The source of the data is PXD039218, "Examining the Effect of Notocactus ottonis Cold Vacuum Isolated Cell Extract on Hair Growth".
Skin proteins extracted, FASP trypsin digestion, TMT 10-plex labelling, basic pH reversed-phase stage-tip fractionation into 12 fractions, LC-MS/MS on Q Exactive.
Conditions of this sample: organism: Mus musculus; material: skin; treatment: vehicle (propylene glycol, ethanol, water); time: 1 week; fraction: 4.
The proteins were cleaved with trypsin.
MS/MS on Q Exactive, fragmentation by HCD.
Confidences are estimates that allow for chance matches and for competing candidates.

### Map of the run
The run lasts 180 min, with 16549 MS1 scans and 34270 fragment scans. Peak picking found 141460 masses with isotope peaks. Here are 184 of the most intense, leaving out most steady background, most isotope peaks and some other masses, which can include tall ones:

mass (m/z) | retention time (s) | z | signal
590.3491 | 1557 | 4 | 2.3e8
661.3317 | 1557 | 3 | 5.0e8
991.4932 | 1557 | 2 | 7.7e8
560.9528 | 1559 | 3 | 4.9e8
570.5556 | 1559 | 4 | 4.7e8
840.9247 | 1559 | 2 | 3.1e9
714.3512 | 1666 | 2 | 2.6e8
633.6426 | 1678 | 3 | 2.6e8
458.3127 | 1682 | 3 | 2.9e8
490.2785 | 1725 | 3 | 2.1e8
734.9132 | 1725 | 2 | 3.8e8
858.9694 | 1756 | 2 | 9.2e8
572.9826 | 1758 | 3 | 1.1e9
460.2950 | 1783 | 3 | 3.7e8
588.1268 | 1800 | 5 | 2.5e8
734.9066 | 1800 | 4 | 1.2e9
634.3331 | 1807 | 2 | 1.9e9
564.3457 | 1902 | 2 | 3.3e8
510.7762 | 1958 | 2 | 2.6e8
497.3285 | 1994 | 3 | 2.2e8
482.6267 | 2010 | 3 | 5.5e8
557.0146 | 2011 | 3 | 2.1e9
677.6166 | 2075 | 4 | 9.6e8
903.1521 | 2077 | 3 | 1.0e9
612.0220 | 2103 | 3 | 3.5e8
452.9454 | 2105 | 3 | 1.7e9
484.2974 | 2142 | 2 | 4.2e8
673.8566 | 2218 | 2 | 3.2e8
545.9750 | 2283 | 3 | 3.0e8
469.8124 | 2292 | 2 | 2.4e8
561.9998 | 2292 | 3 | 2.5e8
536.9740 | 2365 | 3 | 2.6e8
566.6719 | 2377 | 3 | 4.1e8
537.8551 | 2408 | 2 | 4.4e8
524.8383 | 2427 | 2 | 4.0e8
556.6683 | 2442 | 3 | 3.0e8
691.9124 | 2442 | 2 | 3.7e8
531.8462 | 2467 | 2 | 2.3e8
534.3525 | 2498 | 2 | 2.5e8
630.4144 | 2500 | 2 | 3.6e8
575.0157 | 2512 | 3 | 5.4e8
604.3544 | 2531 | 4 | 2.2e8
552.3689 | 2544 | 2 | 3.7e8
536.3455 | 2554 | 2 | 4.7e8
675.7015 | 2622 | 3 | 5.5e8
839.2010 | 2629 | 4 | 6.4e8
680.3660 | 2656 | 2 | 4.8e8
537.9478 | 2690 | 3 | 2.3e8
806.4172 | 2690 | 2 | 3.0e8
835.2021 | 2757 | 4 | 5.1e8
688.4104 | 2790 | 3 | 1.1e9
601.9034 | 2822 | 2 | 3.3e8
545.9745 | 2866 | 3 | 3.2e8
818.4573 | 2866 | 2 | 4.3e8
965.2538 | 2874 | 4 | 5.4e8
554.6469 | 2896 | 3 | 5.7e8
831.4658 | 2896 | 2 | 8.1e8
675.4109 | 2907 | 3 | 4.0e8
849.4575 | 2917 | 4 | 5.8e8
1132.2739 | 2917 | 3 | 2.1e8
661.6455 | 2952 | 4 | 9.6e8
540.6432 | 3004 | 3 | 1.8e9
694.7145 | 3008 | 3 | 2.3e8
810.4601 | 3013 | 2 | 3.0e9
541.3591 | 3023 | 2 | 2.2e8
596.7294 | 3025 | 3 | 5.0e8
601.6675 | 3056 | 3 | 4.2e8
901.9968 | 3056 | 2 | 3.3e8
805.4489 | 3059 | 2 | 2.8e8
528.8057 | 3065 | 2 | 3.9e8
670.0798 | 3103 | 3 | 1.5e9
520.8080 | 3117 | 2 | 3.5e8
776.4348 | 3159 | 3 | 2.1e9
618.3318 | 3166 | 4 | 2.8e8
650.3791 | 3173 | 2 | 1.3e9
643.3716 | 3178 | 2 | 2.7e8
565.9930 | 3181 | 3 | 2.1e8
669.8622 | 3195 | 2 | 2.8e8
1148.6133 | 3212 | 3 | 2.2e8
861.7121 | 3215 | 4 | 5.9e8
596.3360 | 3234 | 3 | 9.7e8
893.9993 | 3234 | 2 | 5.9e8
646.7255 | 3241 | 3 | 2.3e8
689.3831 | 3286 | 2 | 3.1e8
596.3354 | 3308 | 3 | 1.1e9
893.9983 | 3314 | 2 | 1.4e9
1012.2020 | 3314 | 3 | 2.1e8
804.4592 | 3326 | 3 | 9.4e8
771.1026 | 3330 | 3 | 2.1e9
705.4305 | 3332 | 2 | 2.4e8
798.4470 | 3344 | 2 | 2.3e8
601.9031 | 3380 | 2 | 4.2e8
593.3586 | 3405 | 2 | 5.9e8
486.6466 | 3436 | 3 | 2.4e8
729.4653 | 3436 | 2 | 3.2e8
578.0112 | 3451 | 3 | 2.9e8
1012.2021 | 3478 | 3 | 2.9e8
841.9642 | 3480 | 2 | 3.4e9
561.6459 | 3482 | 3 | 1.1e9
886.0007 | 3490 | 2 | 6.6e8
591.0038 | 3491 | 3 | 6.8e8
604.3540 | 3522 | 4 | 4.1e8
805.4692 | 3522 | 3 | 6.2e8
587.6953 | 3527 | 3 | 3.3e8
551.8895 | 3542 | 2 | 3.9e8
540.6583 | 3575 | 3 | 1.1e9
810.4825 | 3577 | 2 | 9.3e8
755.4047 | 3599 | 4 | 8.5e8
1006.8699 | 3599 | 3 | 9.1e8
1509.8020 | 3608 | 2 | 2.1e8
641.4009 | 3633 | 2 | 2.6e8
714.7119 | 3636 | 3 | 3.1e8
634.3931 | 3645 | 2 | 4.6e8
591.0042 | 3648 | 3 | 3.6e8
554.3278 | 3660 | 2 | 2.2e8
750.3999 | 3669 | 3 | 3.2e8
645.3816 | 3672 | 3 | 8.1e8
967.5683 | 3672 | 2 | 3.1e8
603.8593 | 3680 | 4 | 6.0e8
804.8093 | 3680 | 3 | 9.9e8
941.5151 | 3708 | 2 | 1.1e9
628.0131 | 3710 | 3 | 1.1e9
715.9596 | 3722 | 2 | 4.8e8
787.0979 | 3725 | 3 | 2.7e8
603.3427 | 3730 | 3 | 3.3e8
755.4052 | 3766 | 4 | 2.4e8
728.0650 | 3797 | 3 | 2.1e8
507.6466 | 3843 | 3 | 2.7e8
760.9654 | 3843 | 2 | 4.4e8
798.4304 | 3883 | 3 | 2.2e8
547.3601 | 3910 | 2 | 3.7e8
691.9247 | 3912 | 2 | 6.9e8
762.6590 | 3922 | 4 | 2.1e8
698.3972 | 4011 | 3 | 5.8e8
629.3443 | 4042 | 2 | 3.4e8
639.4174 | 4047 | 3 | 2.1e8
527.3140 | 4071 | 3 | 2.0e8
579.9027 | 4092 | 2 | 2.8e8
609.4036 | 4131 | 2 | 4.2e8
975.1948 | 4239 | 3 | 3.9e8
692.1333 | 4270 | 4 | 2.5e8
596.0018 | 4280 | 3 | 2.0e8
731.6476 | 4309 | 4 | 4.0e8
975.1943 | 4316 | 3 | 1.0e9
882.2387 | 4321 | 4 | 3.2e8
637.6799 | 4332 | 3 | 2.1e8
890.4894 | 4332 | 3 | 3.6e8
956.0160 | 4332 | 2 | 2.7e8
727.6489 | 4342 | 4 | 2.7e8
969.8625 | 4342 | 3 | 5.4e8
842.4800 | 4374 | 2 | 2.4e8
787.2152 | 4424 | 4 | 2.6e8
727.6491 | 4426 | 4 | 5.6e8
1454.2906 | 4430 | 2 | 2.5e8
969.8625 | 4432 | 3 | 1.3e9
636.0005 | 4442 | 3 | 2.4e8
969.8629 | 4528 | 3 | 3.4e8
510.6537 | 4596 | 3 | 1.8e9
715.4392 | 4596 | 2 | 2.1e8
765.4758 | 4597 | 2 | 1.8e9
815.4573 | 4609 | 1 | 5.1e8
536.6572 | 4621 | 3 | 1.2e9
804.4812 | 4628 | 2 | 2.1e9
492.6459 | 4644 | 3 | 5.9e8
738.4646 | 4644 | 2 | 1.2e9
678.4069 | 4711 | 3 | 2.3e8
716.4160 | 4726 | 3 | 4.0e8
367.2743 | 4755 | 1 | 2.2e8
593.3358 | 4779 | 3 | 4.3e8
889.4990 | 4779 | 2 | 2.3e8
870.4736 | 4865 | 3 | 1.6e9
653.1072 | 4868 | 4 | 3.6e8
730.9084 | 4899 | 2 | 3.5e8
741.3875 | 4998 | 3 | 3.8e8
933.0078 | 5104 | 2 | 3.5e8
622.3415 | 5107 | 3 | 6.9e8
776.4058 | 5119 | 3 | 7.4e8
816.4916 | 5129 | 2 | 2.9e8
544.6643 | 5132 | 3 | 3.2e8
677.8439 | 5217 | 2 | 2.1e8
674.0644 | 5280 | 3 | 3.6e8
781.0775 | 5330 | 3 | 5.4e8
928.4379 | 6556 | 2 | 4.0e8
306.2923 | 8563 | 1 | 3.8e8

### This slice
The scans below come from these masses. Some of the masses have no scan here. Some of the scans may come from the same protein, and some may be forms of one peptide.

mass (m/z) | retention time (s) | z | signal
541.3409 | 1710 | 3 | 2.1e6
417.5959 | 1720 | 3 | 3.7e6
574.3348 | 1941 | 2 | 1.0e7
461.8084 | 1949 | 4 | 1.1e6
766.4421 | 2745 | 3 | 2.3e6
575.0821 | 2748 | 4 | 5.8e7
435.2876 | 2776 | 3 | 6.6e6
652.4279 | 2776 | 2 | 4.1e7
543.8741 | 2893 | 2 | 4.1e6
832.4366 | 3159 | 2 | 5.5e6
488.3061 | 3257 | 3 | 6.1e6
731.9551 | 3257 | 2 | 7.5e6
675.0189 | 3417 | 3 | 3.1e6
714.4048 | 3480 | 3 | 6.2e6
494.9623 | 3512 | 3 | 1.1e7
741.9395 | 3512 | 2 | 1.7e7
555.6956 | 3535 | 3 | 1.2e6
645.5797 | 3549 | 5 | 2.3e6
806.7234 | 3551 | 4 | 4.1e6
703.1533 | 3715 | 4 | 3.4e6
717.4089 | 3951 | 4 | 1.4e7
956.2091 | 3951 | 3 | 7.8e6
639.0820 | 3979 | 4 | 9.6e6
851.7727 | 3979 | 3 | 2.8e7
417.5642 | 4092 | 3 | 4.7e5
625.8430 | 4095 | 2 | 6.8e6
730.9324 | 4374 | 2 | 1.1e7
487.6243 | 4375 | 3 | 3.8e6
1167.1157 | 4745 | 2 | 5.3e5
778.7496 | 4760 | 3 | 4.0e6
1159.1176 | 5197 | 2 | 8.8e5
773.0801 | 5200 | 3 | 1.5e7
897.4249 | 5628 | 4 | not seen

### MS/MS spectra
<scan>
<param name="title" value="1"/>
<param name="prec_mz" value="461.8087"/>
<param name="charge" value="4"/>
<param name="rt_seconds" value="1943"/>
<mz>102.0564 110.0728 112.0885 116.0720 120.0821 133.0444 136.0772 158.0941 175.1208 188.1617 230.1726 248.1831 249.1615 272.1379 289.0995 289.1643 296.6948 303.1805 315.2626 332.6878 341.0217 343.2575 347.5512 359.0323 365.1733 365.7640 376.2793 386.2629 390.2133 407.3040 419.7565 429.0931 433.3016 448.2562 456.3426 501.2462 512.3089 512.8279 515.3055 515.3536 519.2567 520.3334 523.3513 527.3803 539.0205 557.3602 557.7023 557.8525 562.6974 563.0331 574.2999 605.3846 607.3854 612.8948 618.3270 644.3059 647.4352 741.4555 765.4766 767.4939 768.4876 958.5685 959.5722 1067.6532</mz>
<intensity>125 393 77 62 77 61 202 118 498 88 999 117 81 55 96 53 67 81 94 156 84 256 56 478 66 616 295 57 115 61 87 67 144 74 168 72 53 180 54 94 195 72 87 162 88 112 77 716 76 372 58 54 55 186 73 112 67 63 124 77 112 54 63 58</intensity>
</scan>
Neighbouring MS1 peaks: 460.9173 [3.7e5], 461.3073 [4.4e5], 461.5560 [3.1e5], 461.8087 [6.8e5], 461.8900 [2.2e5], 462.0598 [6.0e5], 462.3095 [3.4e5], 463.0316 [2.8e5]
Proposed sequence: [TMT6plex]-LIK[TMT6plex]EGDVVK[TMT6plex]R, probability 0.98
Peak assignments: immonium E (102.0564), immonium R-NH3 (112.0885), y1-NH3 (158.0941), y1 (175.1208), tag ion (230.1726), a1 (315.2626), b1 (343.2575), y4 2+ (365.7640), b3 2+ (407.3040), b2 (456.3426), y2-NH3 (515.3536), b6 2+ (557.8525), b7 2+ (607.3854)

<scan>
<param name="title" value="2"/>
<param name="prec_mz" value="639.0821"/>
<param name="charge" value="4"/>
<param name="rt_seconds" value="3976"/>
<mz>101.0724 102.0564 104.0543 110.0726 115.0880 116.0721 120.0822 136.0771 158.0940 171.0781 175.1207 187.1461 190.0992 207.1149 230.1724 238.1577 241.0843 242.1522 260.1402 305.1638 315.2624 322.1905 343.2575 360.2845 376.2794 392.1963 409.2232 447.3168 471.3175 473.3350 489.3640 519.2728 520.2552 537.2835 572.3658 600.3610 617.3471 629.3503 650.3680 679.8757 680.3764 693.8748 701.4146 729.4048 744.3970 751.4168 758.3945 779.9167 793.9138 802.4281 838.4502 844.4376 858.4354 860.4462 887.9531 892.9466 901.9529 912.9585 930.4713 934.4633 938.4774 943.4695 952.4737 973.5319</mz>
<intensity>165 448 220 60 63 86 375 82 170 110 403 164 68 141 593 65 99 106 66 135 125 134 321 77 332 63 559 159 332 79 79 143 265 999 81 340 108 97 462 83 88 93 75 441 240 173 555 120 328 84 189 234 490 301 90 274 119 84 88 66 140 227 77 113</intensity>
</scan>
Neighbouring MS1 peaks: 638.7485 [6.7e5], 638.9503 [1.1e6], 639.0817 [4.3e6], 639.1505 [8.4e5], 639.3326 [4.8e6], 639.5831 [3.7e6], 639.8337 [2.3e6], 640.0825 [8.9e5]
Proposed sequence: [TMT6plex]-LQEEMLQREEAESTLQSFR, probability 0.99
Peak assignments: immonium Q (101.0724), immonium E (102.0564), immonium M (104.0543), immonium F (120.0822), y1-NH3 (158.0940), y1 (175.1207), tag ion (230.1724), LQ internal (242.1522), y4-H2O 2+ (260.1402), y2-NH3 (305.1638), a1 (315.2624), y2 (322.1905), b1 (343.2575), y3-NH3 (392.1963), y3 (409.2232), b2 (471.3175), y4-H2O (519.2728), y4-NH3 (520.2552), y4 (537.2835), a3 (572.3658), b3 (600.3610), b8 2+ (629.3503), y5 (650.3680), b9 2+ (693.8748), a4 (701.4146), b4 (729.4048), y6 (751.4168), b10 2+ (758.3945), b11 2+ (793.9138), y7 (838.4502), b12 2+ (858.4354), b5 (860.4462), b13-H2O 2+ (892.9466), b13 2+ (901.9529), y15 2+ (912.9585), b14-H2O 2+ (943.4695), b14 2+ (952.4737), b6 (973.5319)

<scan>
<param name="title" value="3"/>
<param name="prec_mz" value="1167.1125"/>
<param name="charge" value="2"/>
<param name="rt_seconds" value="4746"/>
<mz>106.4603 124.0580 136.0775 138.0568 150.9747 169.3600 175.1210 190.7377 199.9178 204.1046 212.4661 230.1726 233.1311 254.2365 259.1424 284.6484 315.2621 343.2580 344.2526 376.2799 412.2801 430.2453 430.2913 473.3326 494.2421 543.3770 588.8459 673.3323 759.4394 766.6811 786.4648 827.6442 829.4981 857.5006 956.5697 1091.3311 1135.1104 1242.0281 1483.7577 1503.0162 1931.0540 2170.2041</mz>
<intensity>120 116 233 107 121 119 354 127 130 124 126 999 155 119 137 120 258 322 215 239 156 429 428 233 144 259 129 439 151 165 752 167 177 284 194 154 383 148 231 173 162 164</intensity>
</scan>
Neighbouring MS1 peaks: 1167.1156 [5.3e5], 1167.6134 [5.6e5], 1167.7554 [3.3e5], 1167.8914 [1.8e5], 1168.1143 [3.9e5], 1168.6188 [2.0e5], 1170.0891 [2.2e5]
Proposed sequence: [TMT6plex]-LSLQDAVNQGLIDQDM[Oxidation]ATR, probability 0.90
Peak assignments: y1 (175.1210), tag ion (230.1726), y2-NH3 (259.1424), a1 (315.2621), b1 (343.2580), b2-H2O (412.2801), y4-CH4SO (430.2453), b2 (430.2913), y4 (494.2421), b3 (543.3770), y6-CH4SO (673.3323), b5 (786.4648), b6 (857.5006), b7 (956.5697), precursor-CH4SO 2+ (1135.1104), y14-CH4SO (1483.7577)

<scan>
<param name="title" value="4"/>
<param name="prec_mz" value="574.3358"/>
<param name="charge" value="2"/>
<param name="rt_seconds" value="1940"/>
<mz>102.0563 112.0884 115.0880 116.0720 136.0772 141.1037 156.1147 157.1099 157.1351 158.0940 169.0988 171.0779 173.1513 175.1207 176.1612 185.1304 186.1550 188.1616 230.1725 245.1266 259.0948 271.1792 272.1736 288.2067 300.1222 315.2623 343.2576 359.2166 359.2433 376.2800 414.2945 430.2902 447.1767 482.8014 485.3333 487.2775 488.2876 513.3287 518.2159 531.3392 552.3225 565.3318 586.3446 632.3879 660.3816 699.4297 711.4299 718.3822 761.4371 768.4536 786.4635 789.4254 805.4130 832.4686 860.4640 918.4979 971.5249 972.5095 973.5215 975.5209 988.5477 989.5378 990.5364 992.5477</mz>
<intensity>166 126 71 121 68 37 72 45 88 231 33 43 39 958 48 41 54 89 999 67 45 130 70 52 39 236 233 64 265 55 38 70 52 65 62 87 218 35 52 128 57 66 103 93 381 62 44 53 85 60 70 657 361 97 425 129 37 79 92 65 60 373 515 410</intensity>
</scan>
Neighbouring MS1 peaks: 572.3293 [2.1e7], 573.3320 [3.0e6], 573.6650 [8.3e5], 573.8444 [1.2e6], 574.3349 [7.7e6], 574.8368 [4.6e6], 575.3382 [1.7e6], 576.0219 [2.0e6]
Proposed sequence: [TMT6plex]-ISTEEAIR, probability 0.99
Peak assignments: immonium E (102.0563), immonium R-NH3 (112.0884), y1-H2O (157.1099), AI-CO internal (157.1351), y1-NH3 (158.0940), y1 (175.1207), AI internal (185.1304), tag ion (230.1725), EE internal (259.0948), y2-NH3 (271.1792), y2 (288.2067), a1 (315.2623), b1 (343.2576), y3 (359.2433), b2 (430.2902), STEE internal (447.1767), y4 (488.2876), b3-H2O (513.3287), b3 (531.3392), precursor-H2O 2+ (565.3318), a4 (632.3879), b4 (660.3816), y6 (718.3822), a5 (761.4371), b5 (789.4254), y7 (805.4130), a6 (832.4686), b6 (860.4640)

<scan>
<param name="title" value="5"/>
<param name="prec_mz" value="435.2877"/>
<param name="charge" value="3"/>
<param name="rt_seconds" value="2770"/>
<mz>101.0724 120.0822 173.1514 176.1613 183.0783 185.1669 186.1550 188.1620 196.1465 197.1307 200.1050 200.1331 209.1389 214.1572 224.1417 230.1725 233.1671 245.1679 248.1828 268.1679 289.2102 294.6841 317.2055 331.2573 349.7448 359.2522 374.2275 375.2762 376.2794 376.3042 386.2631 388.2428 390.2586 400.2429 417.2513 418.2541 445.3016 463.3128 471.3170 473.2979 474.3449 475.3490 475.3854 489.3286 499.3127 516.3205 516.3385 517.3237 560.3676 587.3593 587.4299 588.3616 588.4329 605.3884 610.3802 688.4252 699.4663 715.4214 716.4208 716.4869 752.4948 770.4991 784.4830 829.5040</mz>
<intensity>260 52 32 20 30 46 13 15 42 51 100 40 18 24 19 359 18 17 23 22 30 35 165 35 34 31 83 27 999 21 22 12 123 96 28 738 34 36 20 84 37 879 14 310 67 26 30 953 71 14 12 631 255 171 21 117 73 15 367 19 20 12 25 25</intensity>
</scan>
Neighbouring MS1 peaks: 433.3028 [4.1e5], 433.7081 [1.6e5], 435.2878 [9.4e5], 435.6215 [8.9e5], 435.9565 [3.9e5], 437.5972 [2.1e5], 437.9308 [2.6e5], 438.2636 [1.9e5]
Proposed sequence: [TMT6plex]-STVAQLVK[TMT6plex], probability 0.99
Peak assignments: immonium Q (101.0724), AQ internal (200.1050), tag ion (230.1725), a1 (289.2102), b1 (317.2055), y1-NH3 (359.2522), y1 (376.2794), a2 (390.2586), b2-H2O (400.2429), b2 (418.2541), y2 (475.3490), a3 (489.3286), b3-H2O (499.3127), b3 (517.3237), a4 (560.3676), b4 (588.3616), y3 (588.4329), a5 (688.4252), y4-NH3 (699.4663), b5 (716.4208), y4 (716.4869), y5-NH3 (770.4991), b6 (829.5040)

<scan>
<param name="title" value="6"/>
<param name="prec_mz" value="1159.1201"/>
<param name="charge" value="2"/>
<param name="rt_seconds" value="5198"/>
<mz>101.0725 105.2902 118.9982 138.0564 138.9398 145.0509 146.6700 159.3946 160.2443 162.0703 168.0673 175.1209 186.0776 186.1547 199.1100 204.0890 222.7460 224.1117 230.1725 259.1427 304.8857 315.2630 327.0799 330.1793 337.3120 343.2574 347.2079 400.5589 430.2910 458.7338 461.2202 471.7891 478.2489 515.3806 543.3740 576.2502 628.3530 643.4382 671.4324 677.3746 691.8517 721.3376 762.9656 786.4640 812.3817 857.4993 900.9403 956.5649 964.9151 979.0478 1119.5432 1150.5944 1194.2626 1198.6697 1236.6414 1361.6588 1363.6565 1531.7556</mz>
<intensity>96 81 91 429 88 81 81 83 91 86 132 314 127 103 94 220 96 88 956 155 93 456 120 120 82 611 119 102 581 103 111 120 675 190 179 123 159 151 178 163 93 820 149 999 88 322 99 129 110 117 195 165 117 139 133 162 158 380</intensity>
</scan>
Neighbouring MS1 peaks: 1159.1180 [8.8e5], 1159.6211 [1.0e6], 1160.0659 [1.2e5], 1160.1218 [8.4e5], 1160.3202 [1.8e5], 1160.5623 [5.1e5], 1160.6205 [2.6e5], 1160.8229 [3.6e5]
Compared with scan 3, this peptide measures about 15.98 Da lighter. Shared peaks include that scan's b1, b2, b3, b5, b6, b7 and y1. Shifted by that mass: that scan's y4 to 478.2489.
Proposed sequence: [TMT6plex]-LSLQDAVNQGLIDQDMATR, probability 0.99
Peak assignments: immonium Q (101.0725), y1 (175.1209), tag ion (230.1725), y2-NH3 (259.1427), a1 (315.2630), y3-NH3 (330.1793), b1 (343.2574), y3 (347.2079), b2 (430.2910), y4-NH3 (461.2202), y4 (478.2489), a3 (515.3806), b3 (543.3740), y5-NH3 (576.2502), a4 (643.4382), b4 (671.4324), y6 (721.3376), b5 (786.4640), b6 (857.4993), b7 (956.5649), y10 (1119.5432), precursor-NH3 2+ (1150.5944), b9 (1198.6697), y12 (1361.6588), y14 (1531.7556)

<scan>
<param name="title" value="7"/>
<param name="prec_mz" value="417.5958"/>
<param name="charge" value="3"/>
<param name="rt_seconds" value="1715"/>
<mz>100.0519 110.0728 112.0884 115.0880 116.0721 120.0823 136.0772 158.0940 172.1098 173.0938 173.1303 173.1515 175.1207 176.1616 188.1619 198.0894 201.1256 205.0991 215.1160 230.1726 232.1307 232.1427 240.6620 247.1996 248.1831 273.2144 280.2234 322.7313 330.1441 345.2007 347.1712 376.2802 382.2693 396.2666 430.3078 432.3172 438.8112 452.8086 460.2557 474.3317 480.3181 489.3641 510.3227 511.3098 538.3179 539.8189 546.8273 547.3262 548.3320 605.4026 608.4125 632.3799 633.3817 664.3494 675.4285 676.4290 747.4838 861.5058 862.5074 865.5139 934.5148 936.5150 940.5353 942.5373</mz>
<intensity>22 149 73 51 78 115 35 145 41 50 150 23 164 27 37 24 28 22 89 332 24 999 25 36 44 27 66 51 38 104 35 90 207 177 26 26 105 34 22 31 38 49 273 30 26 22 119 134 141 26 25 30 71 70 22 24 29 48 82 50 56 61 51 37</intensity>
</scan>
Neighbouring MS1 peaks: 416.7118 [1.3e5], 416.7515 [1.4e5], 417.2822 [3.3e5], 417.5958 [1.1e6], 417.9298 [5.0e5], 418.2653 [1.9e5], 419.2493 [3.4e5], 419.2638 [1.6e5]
Proposed sequence: [TMT6plex]-K[TMT6plex]GFIDGR, probability 0.99
Peak assignments: immonium R-NH3 (112.0884), immonium F (120.0823), y1-NH3 (158.0940), y1 (175.1207), GF internal (205.0991), y2-NH3 (215.1160), tag ion (230.1726), y2 (232.1427), b2 2+ (322.7313), y3-NH3 (330.1441), y3 (347.1712), b3 2+ (396.2666), b4 2+ (452.8086), y4 (460.2557), b5 2+ (510.3227), y6 (664.3494)

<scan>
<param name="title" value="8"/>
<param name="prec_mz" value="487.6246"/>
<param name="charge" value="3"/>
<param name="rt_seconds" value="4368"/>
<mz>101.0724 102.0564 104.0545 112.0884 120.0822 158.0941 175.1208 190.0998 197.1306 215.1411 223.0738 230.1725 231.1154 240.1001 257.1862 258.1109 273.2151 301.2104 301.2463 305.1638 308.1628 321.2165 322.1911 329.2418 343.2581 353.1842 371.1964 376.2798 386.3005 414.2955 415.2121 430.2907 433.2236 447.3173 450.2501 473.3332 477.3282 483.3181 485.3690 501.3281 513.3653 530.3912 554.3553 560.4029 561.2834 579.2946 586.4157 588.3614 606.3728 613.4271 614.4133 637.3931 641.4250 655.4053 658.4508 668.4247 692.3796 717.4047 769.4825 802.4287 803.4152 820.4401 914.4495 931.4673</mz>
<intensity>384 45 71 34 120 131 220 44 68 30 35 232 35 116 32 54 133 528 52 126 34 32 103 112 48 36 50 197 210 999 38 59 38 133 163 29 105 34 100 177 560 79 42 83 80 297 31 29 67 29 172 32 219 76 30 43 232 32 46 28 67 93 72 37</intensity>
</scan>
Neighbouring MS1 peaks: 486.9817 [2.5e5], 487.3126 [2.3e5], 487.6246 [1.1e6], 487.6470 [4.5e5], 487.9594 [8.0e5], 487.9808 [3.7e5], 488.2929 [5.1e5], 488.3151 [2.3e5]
Proposed sequence: [TMT6plex]-ALVQQLEQFR, probability 0.99
Peak assignments: immonium Q (101.0724), immonium E (102.0564), immonium R-NH3 (112.0884), immonium F (120.0822), y1-NH3 (158.0941), y1 (175.1208), tag ion (230.1725), EQ-H2O internal (240.1001), EQ internal (258.1109), a1 (273.2151), b1 (301.2104), y2-NH3 (305.1638), y2 (322.1911), QLE-H2O internal (353.1842), QLE internal (371.1964), a2 (386.3005), b2 (414.2955), y3-NH3 (433.2236), y3 (450.2501), a3 (485.3690), b3 (513.3653), y4-H2O (561.2834), y4 (579.2946), a4 (613.4271), b4 (641.4250), y5 (692.3796), b5 (769.4825), y6-H2O (802.4287), y6-NH3 (803.4152), y6 (820.4401), y7-NH3 (931.4673)

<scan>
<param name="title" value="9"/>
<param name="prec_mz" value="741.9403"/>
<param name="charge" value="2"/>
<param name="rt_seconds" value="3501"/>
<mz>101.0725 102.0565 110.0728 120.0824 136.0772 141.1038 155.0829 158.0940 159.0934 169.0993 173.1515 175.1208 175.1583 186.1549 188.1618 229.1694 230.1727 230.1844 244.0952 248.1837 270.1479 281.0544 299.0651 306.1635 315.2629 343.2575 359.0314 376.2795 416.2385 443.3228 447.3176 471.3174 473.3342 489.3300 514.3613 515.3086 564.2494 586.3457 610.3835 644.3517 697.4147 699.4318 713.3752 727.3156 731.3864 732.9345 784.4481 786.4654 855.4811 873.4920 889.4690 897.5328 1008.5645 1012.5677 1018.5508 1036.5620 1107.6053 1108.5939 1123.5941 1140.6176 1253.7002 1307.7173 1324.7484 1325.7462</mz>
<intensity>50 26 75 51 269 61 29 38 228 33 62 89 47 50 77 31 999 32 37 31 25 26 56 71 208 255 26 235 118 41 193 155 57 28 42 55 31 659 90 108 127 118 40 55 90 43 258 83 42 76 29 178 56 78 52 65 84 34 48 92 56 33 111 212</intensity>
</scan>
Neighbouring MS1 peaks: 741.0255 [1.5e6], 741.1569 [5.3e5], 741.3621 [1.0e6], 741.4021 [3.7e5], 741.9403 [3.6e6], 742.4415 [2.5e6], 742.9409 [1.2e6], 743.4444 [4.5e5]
Proposed sequence: [TMT6plex]-LQDISSYAK[TMT6plex], probability 0.99
Peak assignments: immonium Q (101.0725), immonium Y (136.0772), tag ion (230.1727), QD internal (244.0952), a1 (315.2629), b1 (343.2575), y1 (376.2795), a2 (443.3228), y2 (447.3176), b2 (471.3174), b3 (586.3457), y3 (610.3835), y4 (697.4147), b4 (699.4318), precursor-H2O 2+ (732.9345), y5 (784.4481), b5 (786.4654), b6-H2O (855.4811), b6 (873.4920), y6 (897.5328), a7 (1008.5645), y7 (1012.5677), b7-H2O (1018.5508), b7 (1036.5620), b8 (1107.6053), y8-NH3 (1123.5941), y8 (1140.6176)

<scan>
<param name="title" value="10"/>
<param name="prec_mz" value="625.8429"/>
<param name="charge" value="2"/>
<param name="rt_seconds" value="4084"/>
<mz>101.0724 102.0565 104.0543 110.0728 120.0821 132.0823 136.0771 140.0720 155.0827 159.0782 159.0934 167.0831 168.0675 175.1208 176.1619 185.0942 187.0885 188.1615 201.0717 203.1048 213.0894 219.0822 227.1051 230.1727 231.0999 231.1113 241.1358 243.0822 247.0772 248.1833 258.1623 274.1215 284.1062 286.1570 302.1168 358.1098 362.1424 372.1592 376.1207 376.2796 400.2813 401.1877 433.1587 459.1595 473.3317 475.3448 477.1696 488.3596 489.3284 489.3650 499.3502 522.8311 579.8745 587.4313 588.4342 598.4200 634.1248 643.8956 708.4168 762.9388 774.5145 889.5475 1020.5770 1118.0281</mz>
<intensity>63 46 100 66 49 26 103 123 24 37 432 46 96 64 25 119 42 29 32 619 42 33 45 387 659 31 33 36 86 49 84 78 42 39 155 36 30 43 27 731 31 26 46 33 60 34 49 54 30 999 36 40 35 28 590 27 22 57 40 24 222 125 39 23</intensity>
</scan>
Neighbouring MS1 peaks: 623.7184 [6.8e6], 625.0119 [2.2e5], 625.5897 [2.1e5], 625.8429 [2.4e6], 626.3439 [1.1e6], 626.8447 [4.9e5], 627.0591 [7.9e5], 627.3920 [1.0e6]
Proposed sequence: TEMDWVLK[TMT6plex], probability 0.99
Peak assignments: immonium E (102.0565), immonium M (104.0543), immonium W (159.0934), a2 (203.1048), b2-H2O (213.0894), MD-CO internal (219.0822), tag ion (230.1727), b2 (231.0999), MD internal (247.0772), WV-CO internal (258.1623), DW-CO internal (274.1215), WV internal (286.1570), DW internal (302.1168), EMD-H2O internal (358.1098), b3 (362.1424), EMD internal (376.1207), y1 (376.2796), DWV internal (401.1877), MDW internal (433.1587), b4-H2O (459.1595), b4 (477.1696), y2 (489.3650), y3 (588.4342), y4 (774.5145), y5 (889.5475), y6 (1020.5770)

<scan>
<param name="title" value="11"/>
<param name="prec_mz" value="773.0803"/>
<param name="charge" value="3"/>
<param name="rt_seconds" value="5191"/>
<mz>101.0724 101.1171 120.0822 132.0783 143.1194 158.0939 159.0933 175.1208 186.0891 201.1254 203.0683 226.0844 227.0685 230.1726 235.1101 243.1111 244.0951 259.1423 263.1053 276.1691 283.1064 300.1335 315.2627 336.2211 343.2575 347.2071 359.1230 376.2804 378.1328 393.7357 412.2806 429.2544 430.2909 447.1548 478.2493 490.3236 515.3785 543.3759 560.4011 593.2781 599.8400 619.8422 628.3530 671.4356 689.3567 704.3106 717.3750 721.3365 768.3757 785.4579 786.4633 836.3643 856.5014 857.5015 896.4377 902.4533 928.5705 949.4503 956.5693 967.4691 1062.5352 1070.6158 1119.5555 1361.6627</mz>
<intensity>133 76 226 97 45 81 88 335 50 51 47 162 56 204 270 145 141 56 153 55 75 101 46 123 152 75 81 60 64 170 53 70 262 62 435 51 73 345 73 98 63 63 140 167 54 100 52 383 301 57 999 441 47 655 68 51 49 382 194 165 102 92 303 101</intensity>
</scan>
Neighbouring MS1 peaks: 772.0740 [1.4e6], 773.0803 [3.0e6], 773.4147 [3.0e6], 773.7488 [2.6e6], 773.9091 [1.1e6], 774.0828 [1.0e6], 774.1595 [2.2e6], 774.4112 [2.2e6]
The same neutral mass as scan 6, in a different charge state and at about the same time. The peaks in common include scan 6's b6, b7, y1, y3, y4, y6, y10 and y12.
Proposed sequence: [TMT6plex]-LSLQDAVNQGLIDQDMATR, probability 0.99
Peak assignments: immonium Q (101.0724), y1-NH3 (158.0939), y1 (175.1208), QG internal (186.0891), SL internal (201.1254), tag ion (230.1726), NQ internal (243.1111), QD internal (244.0951), y2-NH3 (259.1423), y2 (276.1691), NQG internal (300.1335), a1 (315.2627), b1 (343.2575), y3 (347.2071), DQD internal (359.1230), b2-H2O (412.2806), b2 (430.2909), y4 (478.2493), a3 (515.3785), b3 (543.3759), y5 (593.2781), b4 (671.4356), y6-NH3 (704.3106), y6 (721.3365), b5 (786.4633), y7 (836.3643), b6 (857.5015), a7 (928.5705), y8 (949.4503), b7 (956.5693), y9 (1062.5352), b8 (1070.6158), y10 (1119.5555), y12 (1361.6627)

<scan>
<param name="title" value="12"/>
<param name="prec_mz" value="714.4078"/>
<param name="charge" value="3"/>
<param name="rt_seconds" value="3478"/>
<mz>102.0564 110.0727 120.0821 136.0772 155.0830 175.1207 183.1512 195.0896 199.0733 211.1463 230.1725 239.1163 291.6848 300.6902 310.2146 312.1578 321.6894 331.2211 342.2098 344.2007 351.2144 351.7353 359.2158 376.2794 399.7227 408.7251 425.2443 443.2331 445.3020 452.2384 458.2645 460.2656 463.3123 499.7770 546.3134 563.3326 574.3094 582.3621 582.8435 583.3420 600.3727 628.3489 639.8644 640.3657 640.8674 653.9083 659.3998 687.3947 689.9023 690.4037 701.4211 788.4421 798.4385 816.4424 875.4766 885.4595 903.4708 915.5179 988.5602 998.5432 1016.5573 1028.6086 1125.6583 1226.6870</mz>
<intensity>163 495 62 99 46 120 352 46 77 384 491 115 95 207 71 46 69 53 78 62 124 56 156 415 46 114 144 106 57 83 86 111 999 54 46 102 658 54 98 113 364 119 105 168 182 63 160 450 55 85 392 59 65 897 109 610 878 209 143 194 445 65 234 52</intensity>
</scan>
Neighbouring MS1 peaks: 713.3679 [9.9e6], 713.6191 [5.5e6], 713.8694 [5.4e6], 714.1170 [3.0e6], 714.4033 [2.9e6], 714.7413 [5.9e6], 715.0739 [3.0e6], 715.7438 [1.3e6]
Proposed sequence: [TMT6plex]-ETNLESLPLVDTHSK[TMT6plex], probability 0.99
Peak assignments: immonium E (102.0564), immonium H (110.0727), LP-CO internal (183.1512), LP internal (211.1463), tag ion (230.1725), TH internal (239.1163), y3-H2O 2+ (291.6848), y3 2+ (300.6902), PLV internal (310.2146), a1 (331.2211), y4-H2O 2+ (342.2098), y4 2+ (351.2144), b1 (359.2158), y1 (376.2794), y5-H2O 2+ (399.7227), y5 2+ (408.7251), PLVD internal (425.2443), y2-H2O (445.3020), y6 2+ (458.2645), b2 (460.2656), y2 (463.3123), a3 (546.3134), y8 2+ (563.3326), b3 (574.3094), y3-H2O (582.3621), y3-NH3 (583.3420), y3 (600.3727), a4 (659.3998), b4 (687.3947), y4 (701.4211), a5 (788.4421), y5-H2O (798.4385), b5 (816.4424), a6 (875.4766), b6-H2O (885.4595), b6 (903.4708), y6 (915.5179), a7 (988.5602), b7-H2O (998.5432), b7 (1016.5573), y7 (1028.6086), y8 (1125.6583), b9 (1226.6870)

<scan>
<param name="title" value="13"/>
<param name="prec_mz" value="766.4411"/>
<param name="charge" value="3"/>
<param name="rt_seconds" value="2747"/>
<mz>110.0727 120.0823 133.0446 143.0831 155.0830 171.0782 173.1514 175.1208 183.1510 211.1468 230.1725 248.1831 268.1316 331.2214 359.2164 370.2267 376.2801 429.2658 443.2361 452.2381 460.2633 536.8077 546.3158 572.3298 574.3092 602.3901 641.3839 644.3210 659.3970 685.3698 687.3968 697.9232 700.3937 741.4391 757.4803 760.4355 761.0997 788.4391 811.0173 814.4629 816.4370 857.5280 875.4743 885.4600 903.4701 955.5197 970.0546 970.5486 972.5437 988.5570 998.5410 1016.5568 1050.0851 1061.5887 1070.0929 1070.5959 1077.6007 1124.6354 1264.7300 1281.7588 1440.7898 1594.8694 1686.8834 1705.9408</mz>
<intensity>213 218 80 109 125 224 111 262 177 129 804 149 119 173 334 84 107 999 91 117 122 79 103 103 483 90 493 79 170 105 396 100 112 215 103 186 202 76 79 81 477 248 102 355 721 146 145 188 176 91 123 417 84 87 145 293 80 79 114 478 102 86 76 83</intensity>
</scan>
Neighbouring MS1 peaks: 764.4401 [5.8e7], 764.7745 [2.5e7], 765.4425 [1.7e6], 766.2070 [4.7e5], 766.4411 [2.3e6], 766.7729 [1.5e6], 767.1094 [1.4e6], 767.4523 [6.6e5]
Compared with scan 12, the neutral mass is about 156.10 Da heavier. The peaks in common include scan 12's b1, b2, b3, b4, b5, b6 and b7. Moved by the same mass, divided by the ion's charge: scan 12's y4 to 857.5280 (y5 here), y4 2+ to 429.2658 (y5 2+ here), y8 to 1281.7588 (y9 here), y8 2+ to 641.3839 (y9 2+ here).
Proposed sequence: [TMT6plex]-ETNLESLPLVDTHSK[TMT6plex]R, probability 0.99
Peak assignments: immonium H (110.0727), y1 (175.1208), LP-CO internal (183.1510), LP internal (211.1468), tag ion (230.1725), a1 (331.2214), b1 (359.2164), y4-NH3 2+ (370.2267), y5 2+ (429.2658), b2 (460.2633), a3 (546.3158), b3 (574.3092), y3-NH3 (602.3901), y9 2+ (641.3839), a4 (659.3970), b4 (687.3968), y10 2+ (697.9232), y11 2+ (741.4391), precursor-H2O 3+ (760.4355), a5 (788.4391), b5 (816.4370), y5 (857.5280), a6 (875.4743), b6-H2O (885.4600), b6 (903.4701), y6-NH3 (955.5197), y15 2+ (970.0546), y15 2+ iso1 (970.5486), y6 (972.5437), a7 (988.5570), b7-H2O (998.5410), b7 (1016.5568), y9-NH3 (1264.7300), y9 (1281.7588), b11 (1440.7898)

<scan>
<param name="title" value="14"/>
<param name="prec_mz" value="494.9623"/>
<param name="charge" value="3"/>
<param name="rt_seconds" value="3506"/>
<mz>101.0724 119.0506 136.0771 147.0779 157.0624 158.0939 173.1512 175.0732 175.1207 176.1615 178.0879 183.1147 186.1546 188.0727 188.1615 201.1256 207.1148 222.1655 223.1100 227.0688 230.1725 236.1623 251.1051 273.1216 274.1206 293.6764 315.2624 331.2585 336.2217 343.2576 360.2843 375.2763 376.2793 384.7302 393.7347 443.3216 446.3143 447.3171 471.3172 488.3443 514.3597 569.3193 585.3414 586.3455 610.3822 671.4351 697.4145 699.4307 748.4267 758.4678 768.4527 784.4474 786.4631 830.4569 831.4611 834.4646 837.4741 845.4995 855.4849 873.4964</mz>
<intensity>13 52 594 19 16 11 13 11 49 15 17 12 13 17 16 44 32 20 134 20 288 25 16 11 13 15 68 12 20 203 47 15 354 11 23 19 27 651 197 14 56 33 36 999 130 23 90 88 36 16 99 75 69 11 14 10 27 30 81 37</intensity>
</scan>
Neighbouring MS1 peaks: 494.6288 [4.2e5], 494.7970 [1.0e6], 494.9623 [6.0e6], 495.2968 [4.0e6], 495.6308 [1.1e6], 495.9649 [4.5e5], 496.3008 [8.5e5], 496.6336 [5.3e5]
Same neutral mass as scan 9, in a different charge state and at about the same time. Recurring here: scan 9's b4, b5, b6, y1, y2, y3, y4 and y5.
Proposed sequence: [TMT6plex]-LQDISSYAK[TMT6plex], probability 0.99
Peak assignments: immonium Q (101.0724), immonium Y (136.0771), SS-CO internal (147.0779), SS-H2O internal (157.0624), SS internal (175.0732), IS-H2O internal (183.1147), IS internal (201.1256), SY-CO internal (223.1100), tag ion (230.1725), SY internal (251.1051), a1 (315.2624), b1 (343.2576), y1 (376.2793), a2 (443.3216), y2 (447.3171), b2 (471.3172), b3-NH3 (569.3193), b3 (586.3455), y3 (610.3822), a4 (671.4351), y4 (697.4145), b4 (699.4307), a5 (758.4678), b5-H2O (768.4527), y5 (784.4474), b5 (786.4631), a6 (845.4995), b6-H2O (855.4849), b6 (873.4964)

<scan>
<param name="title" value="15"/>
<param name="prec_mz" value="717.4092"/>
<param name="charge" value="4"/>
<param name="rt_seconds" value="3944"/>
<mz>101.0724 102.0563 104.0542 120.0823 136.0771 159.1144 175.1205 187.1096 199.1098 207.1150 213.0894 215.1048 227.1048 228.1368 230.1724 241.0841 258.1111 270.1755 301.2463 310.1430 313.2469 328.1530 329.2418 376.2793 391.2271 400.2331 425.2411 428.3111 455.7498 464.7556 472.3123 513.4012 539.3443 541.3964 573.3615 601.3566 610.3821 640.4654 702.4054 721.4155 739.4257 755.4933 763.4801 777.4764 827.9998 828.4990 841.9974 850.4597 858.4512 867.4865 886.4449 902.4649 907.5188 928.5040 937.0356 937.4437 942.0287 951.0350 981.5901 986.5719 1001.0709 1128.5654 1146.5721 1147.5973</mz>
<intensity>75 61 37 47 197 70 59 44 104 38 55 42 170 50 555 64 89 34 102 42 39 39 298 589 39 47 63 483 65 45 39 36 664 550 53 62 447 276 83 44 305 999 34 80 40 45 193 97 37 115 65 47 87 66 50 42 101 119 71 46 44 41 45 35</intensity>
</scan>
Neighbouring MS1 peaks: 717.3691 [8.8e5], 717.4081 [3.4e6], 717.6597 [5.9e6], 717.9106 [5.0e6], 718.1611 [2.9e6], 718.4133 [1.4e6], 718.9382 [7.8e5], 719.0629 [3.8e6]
Proposed sequence: [TMT6plex]-VVIVDPETNK[TMT6plex]EMSVQEAYK[TMT6plex], probability 0.99
Peak assignments: immonium Q (101.0724), immonium E (102.0563), immonium M (104.0542), immonium Y (136.0771), SV-CO internal (159.1144), SV internal (187.1096), PE-CO internal (199.1098), DP internal (213.0894), VD internal (215.1048), PE internal (227.1048), VQ internal (228.1368), tag ion (230.1724), QE internal (258.1111), y2 2+ (270.1755), a1 (301.2463), PET-H2O internal (310.1430), PET internal (328.1530), b1 (329.2418), y1 (376.2793), y5-H2O 2+ (425.2411), b2 (428.3111), NK[TMT6plex] internal (472.3123), a3 (513.4012), y2 (539.3443), b3 (541.3964), TNK[TMT6plex] internal (573.3615), NK[TMT6plex]E internal (601.3566), y3 (610.3821), b4 (640.4654), ETNK[TMT6plex] internal (702.4054), y4-H2O (721.4155), y4 (739.4257), b5 (755.4933), b10 2+ (777.4764), b11 2+ (841.9974), y5-NH3 (850.4597), y5 (867.4865), b12 2+ (907.5188), PETNK[TMT6plex]E internal (928.5040), b13-H2O 2+ (942.0287), b13 2+ (951.0350), b7 (981.5901)

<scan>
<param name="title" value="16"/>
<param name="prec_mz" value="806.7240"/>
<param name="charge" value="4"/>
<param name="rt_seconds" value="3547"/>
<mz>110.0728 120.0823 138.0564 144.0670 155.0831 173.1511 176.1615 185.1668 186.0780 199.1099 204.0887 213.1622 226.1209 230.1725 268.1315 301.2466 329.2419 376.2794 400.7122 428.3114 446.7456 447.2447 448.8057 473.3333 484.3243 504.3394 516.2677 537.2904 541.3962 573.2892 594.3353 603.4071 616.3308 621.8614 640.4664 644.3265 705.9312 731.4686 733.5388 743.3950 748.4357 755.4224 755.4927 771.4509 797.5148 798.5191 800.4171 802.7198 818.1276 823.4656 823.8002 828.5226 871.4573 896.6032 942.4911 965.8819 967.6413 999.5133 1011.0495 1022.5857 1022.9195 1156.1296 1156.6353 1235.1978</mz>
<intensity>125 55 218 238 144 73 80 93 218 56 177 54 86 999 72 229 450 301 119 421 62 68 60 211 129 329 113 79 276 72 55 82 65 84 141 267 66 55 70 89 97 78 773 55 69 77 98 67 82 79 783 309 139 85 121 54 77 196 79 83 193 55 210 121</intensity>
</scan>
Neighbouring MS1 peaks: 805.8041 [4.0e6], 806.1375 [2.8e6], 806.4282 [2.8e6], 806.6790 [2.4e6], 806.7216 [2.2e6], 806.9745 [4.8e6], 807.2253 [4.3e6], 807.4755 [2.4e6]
Relative to scan 15, the neutral mass is about 357.26 Da heavier. Recurring here: that scan's b1, b2, b3, b4, b5 and y1. Moved by the same mass, divided by the ion's charge: that scan's y2 to 896.6032 (y3 here), y2 2+ to 448.8057 (y3 2+ here), y3 to 967.6413 (y4 here).
Proposed sequence: [TMT6plex]-VVIVDPETNK[TMT6plex]EMSVQEAYK[TMT6plex]K[TMT6plex], probability 0.99
Peak assignments: VI-CO internal (185.1668), VI internal (213.1622), tag ion (230.1725), a1 (301.2466), b1 (329.2419), y1 (376.2794), b2 (428.3114), y3 2+ (448.8057), y4 2+ (484.3243), b3 (541.3962), b4 (640.4664), y8 2+ (705.9312), y2 (733.5388), y13 3+ (748.4357), b5 (755.4927), y9 2+ (771.4509), y15 3+ (823.8002), y3 (896.6032), y19 3+ (965.8819), y4 (967.6413), b17-NH3 2+ (1156.1296), y15 2+ (1235.1978)

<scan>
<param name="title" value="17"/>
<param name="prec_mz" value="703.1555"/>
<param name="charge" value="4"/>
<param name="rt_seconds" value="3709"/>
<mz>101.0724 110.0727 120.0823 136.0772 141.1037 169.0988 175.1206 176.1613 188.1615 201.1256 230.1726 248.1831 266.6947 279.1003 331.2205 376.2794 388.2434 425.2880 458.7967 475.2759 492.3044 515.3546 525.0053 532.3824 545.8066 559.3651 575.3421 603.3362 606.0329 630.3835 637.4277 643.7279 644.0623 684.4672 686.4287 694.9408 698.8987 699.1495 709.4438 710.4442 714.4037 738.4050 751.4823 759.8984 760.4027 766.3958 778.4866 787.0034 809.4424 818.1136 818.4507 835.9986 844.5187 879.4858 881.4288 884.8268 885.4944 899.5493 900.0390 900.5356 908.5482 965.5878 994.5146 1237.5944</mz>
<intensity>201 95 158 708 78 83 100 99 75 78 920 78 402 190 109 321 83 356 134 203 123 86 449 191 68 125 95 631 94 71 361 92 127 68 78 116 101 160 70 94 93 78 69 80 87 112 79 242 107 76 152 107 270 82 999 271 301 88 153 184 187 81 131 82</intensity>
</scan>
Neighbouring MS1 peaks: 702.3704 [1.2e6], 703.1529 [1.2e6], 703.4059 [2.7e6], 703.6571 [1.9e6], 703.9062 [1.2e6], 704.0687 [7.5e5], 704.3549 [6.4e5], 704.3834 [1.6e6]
Proposed sequence: [TMT6plex]-TGSQYDIQDAIDK[TMT6plex]GLVDRK[TMT6plex], probability 0.99
Peak assignments: immonium Q (101.0724), immonium Y (136.0772), tag ion (230.1726), y2 2+ (266.6947), YD internal (279.1003), b1 (331.2205), y1 (376.2794), b2 (388.2434), y7 3+ (425.2880), y6 2+ (458.7967), b3 (475.2759), y2-NH3 (515.3546), y10 3+ (525.0053), y2 (532.3824), a4 (575.3421), b4 (603.3362), y12 3+ (606.0329), y3-NH3 (630.3835), y7 2+ (637.4277), y13 3+ (643.7279), y13 3+ iso1 (644.0623), y8-NH3 2+ (686.4287), y8 2+ (694.9408), precursor-NH3 4+ (698.8987), precursor-NH3 4+ iso1 (699.1495), a5 (738.4050), y9 2+ (751.4823), b5 (766.3958), y10-NH3 2+ (778.4866), y10 2+ (787.0034), y11-NH3 2+ (835.9986), y11 2+ (844.5187), b6 (881.4288), y12-NH3 2+ (900.0390), y12-NH3 2+ iso1 (900.5356), y12 2+ (908.5482), b7 (994.5146), b9 (1237.5944)

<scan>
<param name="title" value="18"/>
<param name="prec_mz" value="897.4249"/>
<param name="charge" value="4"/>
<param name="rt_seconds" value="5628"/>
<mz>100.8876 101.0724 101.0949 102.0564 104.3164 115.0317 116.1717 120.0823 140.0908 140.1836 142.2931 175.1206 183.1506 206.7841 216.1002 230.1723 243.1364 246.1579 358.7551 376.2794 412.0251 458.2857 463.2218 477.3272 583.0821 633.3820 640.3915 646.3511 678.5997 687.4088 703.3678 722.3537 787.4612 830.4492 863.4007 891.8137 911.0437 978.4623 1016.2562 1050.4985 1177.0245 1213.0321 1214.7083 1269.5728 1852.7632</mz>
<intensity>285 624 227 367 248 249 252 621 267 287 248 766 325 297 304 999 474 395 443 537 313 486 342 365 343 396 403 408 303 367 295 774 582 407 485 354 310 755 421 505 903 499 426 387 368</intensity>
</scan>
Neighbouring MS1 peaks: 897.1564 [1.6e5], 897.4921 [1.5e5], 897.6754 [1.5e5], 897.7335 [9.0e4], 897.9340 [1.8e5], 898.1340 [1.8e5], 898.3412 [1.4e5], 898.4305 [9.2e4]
Proposed sequence: [TMT6plex]-LDGMGC[Carbamidomethyl]LEFDEERAQQEDALAQQAFEEAR selected as M+1, probability 0.80 or [TMT6plex]-LDGMGC[Carbamidomethyl]LEFDEERAQQEDALAQQ[Deamidated]AFEEAR, probability 0.05
A deamidated peptide is hard to tell from a heavier isotope of the unmodified one.
Peak assignments (best match): immonium Q (101.0724), immonium E (102.0564), immonium F (120.0823), y1 (175.1206), tag ion (230.1723), y2 (246.1579), b2 (458.2857), b4 (646.3511), b5 (703.3678), y6 (722.3537), b6 (863.4007), y8 (978.4623), b18 2+ (1177.0245)

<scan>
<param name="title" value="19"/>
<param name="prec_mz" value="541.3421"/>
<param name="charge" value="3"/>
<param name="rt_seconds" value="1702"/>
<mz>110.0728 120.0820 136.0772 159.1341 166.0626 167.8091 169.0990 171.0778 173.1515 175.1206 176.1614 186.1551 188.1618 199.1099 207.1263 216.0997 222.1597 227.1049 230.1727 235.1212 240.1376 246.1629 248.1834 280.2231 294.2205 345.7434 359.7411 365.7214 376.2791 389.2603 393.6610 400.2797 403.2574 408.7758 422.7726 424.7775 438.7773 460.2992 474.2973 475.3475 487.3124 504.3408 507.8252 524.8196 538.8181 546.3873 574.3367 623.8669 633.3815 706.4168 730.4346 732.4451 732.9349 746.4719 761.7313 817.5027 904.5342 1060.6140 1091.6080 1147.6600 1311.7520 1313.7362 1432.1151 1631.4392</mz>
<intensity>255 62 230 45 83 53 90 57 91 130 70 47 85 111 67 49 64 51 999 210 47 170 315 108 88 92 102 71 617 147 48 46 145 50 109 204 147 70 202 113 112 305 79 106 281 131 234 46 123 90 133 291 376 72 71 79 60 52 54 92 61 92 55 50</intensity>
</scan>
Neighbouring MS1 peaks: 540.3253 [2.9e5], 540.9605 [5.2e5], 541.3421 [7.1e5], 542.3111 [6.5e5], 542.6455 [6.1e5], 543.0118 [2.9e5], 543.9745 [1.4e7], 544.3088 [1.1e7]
Proposed sequence: [TMT6plex]-K[TMT6plex]MSAAEAVK[TMT6plex], probability 0.99
Peak assignments: tag ion (230.1727), b1 2+ (294.2205), b2 2+ (359.7411), y1 (376.2791), b3 2+ (403.2574), b4 2+ (438.7773), b5 2+ (474.2973), y2 (475.3475), b6 2+ (538.8181), y3 (546.3873), b7 2+ (574.3367), b8 2+ (623.8669), y5 (746.4719), y6 (817.5027), y7 (904.5342), b7 (1147.6600)

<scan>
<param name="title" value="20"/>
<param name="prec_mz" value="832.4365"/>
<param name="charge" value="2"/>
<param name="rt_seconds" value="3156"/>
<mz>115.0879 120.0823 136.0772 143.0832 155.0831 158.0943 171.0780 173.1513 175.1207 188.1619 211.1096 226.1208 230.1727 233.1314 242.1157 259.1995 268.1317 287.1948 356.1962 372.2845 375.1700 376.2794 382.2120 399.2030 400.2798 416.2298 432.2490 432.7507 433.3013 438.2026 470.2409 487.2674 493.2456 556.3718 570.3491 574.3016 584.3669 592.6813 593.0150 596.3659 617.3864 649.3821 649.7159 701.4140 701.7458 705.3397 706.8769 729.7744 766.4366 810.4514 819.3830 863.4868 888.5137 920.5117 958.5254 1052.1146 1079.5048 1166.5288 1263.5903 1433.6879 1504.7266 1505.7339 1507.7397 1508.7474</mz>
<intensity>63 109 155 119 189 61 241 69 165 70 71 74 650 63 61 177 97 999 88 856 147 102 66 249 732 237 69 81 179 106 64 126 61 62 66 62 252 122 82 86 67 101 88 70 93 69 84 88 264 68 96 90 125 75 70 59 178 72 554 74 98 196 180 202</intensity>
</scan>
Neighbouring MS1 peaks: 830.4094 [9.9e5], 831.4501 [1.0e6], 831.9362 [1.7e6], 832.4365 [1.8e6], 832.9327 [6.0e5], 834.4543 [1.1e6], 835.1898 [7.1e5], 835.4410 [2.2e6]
Proposed sequence: [TMT6plex]-GLPSPYNMSAPGSR selected as M+1, probability 0.99
Peak assignments: immonium Y (136.0772), PG internal (155.0831), y1-NH3 (158.0943), y1 (175.1207), APG internal (226.1208), tag ion (230.1727), PGS internal (242.1157), a1 (259.1995), b1 (287.1948), a2 (372.2845), PYN internal (375.1700), y4-NH3 (399.2030), b2 (400.2798), y4 (416.2298), y5-NH3 (470.2409), y5 (487.2674), a4 (556.3718), y6 (574.3016), b4 (584.3669), y7 (705.3397), y8 (819.3830), b7 (958.5254), y10 (1079.5048), y11 (1166.5288), y12 (1263.5903)

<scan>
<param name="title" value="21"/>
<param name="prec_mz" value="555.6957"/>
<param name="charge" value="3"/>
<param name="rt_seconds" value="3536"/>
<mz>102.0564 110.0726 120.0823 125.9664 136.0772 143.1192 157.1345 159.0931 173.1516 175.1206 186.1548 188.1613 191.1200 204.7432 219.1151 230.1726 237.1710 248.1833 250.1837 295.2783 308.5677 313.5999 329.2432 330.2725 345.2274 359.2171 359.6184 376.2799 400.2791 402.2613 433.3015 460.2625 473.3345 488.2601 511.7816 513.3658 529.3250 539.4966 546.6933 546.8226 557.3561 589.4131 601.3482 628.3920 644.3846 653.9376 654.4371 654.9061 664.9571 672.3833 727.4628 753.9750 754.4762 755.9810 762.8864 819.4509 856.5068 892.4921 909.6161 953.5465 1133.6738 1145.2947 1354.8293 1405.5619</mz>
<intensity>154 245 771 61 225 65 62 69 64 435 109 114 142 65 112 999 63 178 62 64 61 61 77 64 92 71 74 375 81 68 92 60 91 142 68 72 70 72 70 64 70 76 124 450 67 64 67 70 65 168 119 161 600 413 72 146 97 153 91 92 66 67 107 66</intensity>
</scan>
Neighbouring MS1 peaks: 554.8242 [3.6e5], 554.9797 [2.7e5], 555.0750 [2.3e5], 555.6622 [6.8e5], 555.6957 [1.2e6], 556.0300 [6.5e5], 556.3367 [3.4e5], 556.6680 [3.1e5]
Proposed sequence: [TMT6plex]-EELAFLK[TMT6plex]K[TMT6plex], probability 0.50 or [TMT6plex]-EEIAFLK[TMT6plex]K[TMT6plex], probability 0.50
Mass alone cannot separate the I and L versions.
Peak assignments (best match): immonium E (102.0564), immonium F (120.0823), tag ion (230.1726), b1 (359.2171), y1 (376.2799), a2 (460.2625), b2 (488.2601), y6 2+ (589.4131), b3 (601.3482), a4 (644.3846), y7 2+ (653.9376), y7 2+ iso1 (654.4371), b4 (672.3833), b5 (819.4509)

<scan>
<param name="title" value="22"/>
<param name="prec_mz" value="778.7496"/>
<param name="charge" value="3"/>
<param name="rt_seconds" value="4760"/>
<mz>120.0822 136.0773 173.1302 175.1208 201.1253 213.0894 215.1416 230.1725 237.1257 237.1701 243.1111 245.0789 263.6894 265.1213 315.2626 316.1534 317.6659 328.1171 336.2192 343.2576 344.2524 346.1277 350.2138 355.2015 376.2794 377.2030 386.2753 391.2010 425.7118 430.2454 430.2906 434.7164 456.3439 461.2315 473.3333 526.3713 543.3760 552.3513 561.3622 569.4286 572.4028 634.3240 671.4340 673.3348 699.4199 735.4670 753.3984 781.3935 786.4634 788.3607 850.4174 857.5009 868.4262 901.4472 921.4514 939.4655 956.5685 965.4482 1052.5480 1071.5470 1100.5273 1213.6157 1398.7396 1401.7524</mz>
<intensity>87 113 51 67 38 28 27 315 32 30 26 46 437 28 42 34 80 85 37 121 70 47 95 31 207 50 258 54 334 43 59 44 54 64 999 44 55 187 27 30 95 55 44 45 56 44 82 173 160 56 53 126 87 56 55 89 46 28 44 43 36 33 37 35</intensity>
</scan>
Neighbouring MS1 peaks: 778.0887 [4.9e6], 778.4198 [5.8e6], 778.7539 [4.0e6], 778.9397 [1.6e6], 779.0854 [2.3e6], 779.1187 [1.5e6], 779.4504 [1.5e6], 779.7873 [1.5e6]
Proposed sequence: [TMT6plex]-LSLQDAVNQGLIDQDM[Oxidation]ATR selected as M+1, probability 0.85
Peak assignments: y1 (175.1208), tag ion (230.1725), a1 (315.2626), b1 (343.2576), y4-CH4SO (430.2454), b2 (430.2906), b3 (543.3760), b4 (671.4340), y6-CH4SO (673.3348), b5 (786.4634), y7-CH4SO (788.3607), b6 (857.5009), y8-CH4SO (901.4472), b7 (956.5685), y8 (965.4482), y10-CH4SO (1071.5470)

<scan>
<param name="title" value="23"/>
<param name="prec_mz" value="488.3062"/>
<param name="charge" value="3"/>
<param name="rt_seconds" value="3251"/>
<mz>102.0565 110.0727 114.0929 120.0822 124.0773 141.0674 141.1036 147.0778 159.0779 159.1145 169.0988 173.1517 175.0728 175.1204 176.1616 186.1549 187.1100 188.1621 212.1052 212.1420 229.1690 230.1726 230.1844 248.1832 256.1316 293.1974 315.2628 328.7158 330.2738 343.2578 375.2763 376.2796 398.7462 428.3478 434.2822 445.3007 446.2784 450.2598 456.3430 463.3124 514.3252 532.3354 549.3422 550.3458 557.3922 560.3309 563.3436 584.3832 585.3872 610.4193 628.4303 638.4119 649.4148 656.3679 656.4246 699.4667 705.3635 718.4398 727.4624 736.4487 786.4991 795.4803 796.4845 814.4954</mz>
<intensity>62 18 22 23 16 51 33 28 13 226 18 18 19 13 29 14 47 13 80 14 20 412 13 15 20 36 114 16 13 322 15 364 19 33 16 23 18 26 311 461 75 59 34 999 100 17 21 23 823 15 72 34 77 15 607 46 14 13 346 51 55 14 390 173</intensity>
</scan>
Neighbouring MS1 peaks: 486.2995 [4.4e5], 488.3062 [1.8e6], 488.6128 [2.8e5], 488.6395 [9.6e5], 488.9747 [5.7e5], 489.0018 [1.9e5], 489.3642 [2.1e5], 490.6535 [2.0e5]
Proposed sequence: [TMT6plex]-LLEAASVSSK[TMT6plex], probability 0.99
Peak assignments: immonium E (102.0565), AS-H2O internal (141.0674), SS-CO internal (147.0778), AS internal (159.0779), SV-CO internal (159.1145), SV-H2O internal (169.0988), SS internal (175.0728), SV internal (187.1100), tag ion (230.1726), a1 (315.2628), b1 (343.2578), y1 (376.2796), a2 (428.3478), y2-H2O (445.3007), b2 (456.3430), y2 (463.3124), y3-H2O (532.3354), y3 (550.3458), a3 (557.3922), b3 (585.3872), a4 (628.4303), b4-H2O (638.4119), y4 (649.4148), b4 (656.4246), a5 (699.4667), y5-H2O (718.4398), b5 (727.4624), y5 (736.4487), a6 (786.4991), b6-H2O (796.4845), b6 (814.4954)

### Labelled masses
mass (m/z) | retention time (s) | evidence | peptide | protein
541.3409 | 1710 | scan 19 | [TMT6plex]-K[TMT6plex]MSAAEAVK[TMT6plex] | Dsp
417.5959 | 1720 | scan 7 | [TMT6plex]-K[TMT6plex]GFIDGR | Dsp
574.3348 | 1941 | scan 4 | [TMT6plex]-ISTEEAIR | Dsp
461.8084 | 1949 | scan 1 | [TMT6plex]-LIK[TMT6plex]EGDVVK[TMT6plex]R | Atp5f1a
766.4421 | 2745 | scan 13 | [TMT6plex]-ETNLESLPLVDTHSK[TMT6plex]R | Vim
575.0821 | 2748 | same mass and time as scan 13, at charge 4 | [TMT6plex]-ETNLESLPLVDTHSK[TMT6plex]R | Vim
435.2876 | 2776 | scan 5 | [TMT6plex]-STVAQLVK[TMT6plex] | Atp5f1a
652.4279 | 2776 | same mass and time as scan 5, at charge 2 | [TMT6plex]-STVAQLVK[TMT6plex] | Atp5f1a
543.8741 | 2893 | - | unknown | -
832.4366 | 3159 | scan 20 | [TMT6plex]-GLPSPYNMSAPGSR selected as M+1 | Dsp
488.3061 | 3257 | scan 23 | [TMT6plex]-LLEAASVSSK[TMT6plex] | Dsp
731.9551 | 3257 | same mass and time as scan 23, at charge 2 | [TMT6plex]-LLEAASVSSK[TMT6plex] | Dsp
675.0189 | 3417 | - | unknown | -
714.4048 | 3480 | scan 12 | [TMT6plex]-ETNLESLPLVDTHSK[TMT6plex] | Vim
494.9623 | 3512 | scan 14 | [TMT6plex]-LQDISSYAK[TMT6plex] | Dsp
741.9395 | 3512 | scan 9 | [TMT6plex]-LQDISSYAK[TMT6plex] | Dsp
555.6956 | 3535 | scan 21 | [TMT6plex]-EELAFLK[TMT6plex]K[TMT6plex] (I or L uncertain) | Vim (or a close relative)
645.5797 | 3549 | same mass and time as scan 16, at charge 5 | [TMT6plex]-VVIVDPETNK[TMT6plex]EMSVQEAYK[TMT6plex]K[TMT6plex] | Dsp
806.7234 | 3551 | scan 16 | [TMT6plex]-VVIVDPETNK[TMT6plex]EMSVQEAYK[TMT6plex]K[TMT6plex] | Dsp
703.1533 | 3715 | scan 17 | [TMT6plex]-TGSQYDIQDAIDK[TMT6plex]GLVDRK[TMT6plex] | Dsp
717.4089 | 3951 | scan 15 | [TMT6plex]-VVIVDPETNK[TMT6plex]EMSVQEAYK[TMT6plex] | Dsp
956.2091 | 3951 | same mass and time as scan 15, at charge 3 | [TMT6plex]-VVIVDPETNK[TMT6plex]EMSVQEAYK[TMT6plex] | Dsp
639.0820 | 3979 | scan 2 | [TMT6plex]-LQEEMLQREEAESTLQSFR | Vim
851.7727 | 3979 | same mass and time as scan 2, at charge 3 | [TMT6plex]-LQEEMLQREEAESTLQSFR | Vim
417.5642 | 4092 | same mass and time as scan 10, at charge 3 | TEMDWVLK[TMT6plex] | Hnrnpf
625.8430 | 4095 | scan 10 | TEMDWVLK[TMT6plex] | Hnrnpf
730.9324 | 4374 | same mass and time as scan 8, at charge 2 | [TMT6plex]-ALVQQLEQFR | Apoa4
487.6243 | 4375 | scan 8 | [TMT6plex]-ALVQQLEQFR | Apoa4
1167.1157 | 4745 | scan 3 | [TMT6plex]-LSLQDAVNQGLIDQDM[Oxidation]ATR | Dsp
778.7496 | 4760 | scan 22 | [TMT6plex]-LSLQDAVNQGLIDQDM[Oxidation]ATR selected as M+1 | Dsp
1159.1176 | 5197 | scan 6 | [TMT6plex]-LSLQDAVNQGLIDQDMATR | Dsp
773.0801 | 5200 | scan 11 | [TMT6plex]-LSLQDAVNQGLIDQDMATR | Dsp
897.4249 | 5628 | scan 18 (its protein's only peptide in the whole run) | [TMT6plex]-LDGMGC[Carbamidomethyl]LEFDEERAQQEDALAQQAFEEAR selected as M+1 (uncertain) | Cbfb (rests on one peptide)

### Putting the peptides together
- Scans 1 and 5: 2 peptides of ATP synthase F(1) complex subunit alpha, mitochondrial (Atp5f1a, Q03265, Mus musculus). These scans cover residues 124-133 and 254-261 of its 553 residues.
- Scans 2, 12, 13 and 21: 4 peptides of Vimentin (Vim, P20152, Mus musculus). These scans cover residues 189-207, 229-236 and 425-440 of its 466 residues. 1 of the peptides could also come from a close relative.
- Scans 3, 4, 6, 7, 9, 11, 14, 15, 16, 17, 19, 20, 22 and 23: 10 peptides of Desmoplakin (Dsp, E9Q557, Mus musculus). These scans cover residues 2478-2497, 2536-2554, 2681-2699, 2718-2726, 2757-2771, 2776-2784 and 2814-2837 of its 2883 residues.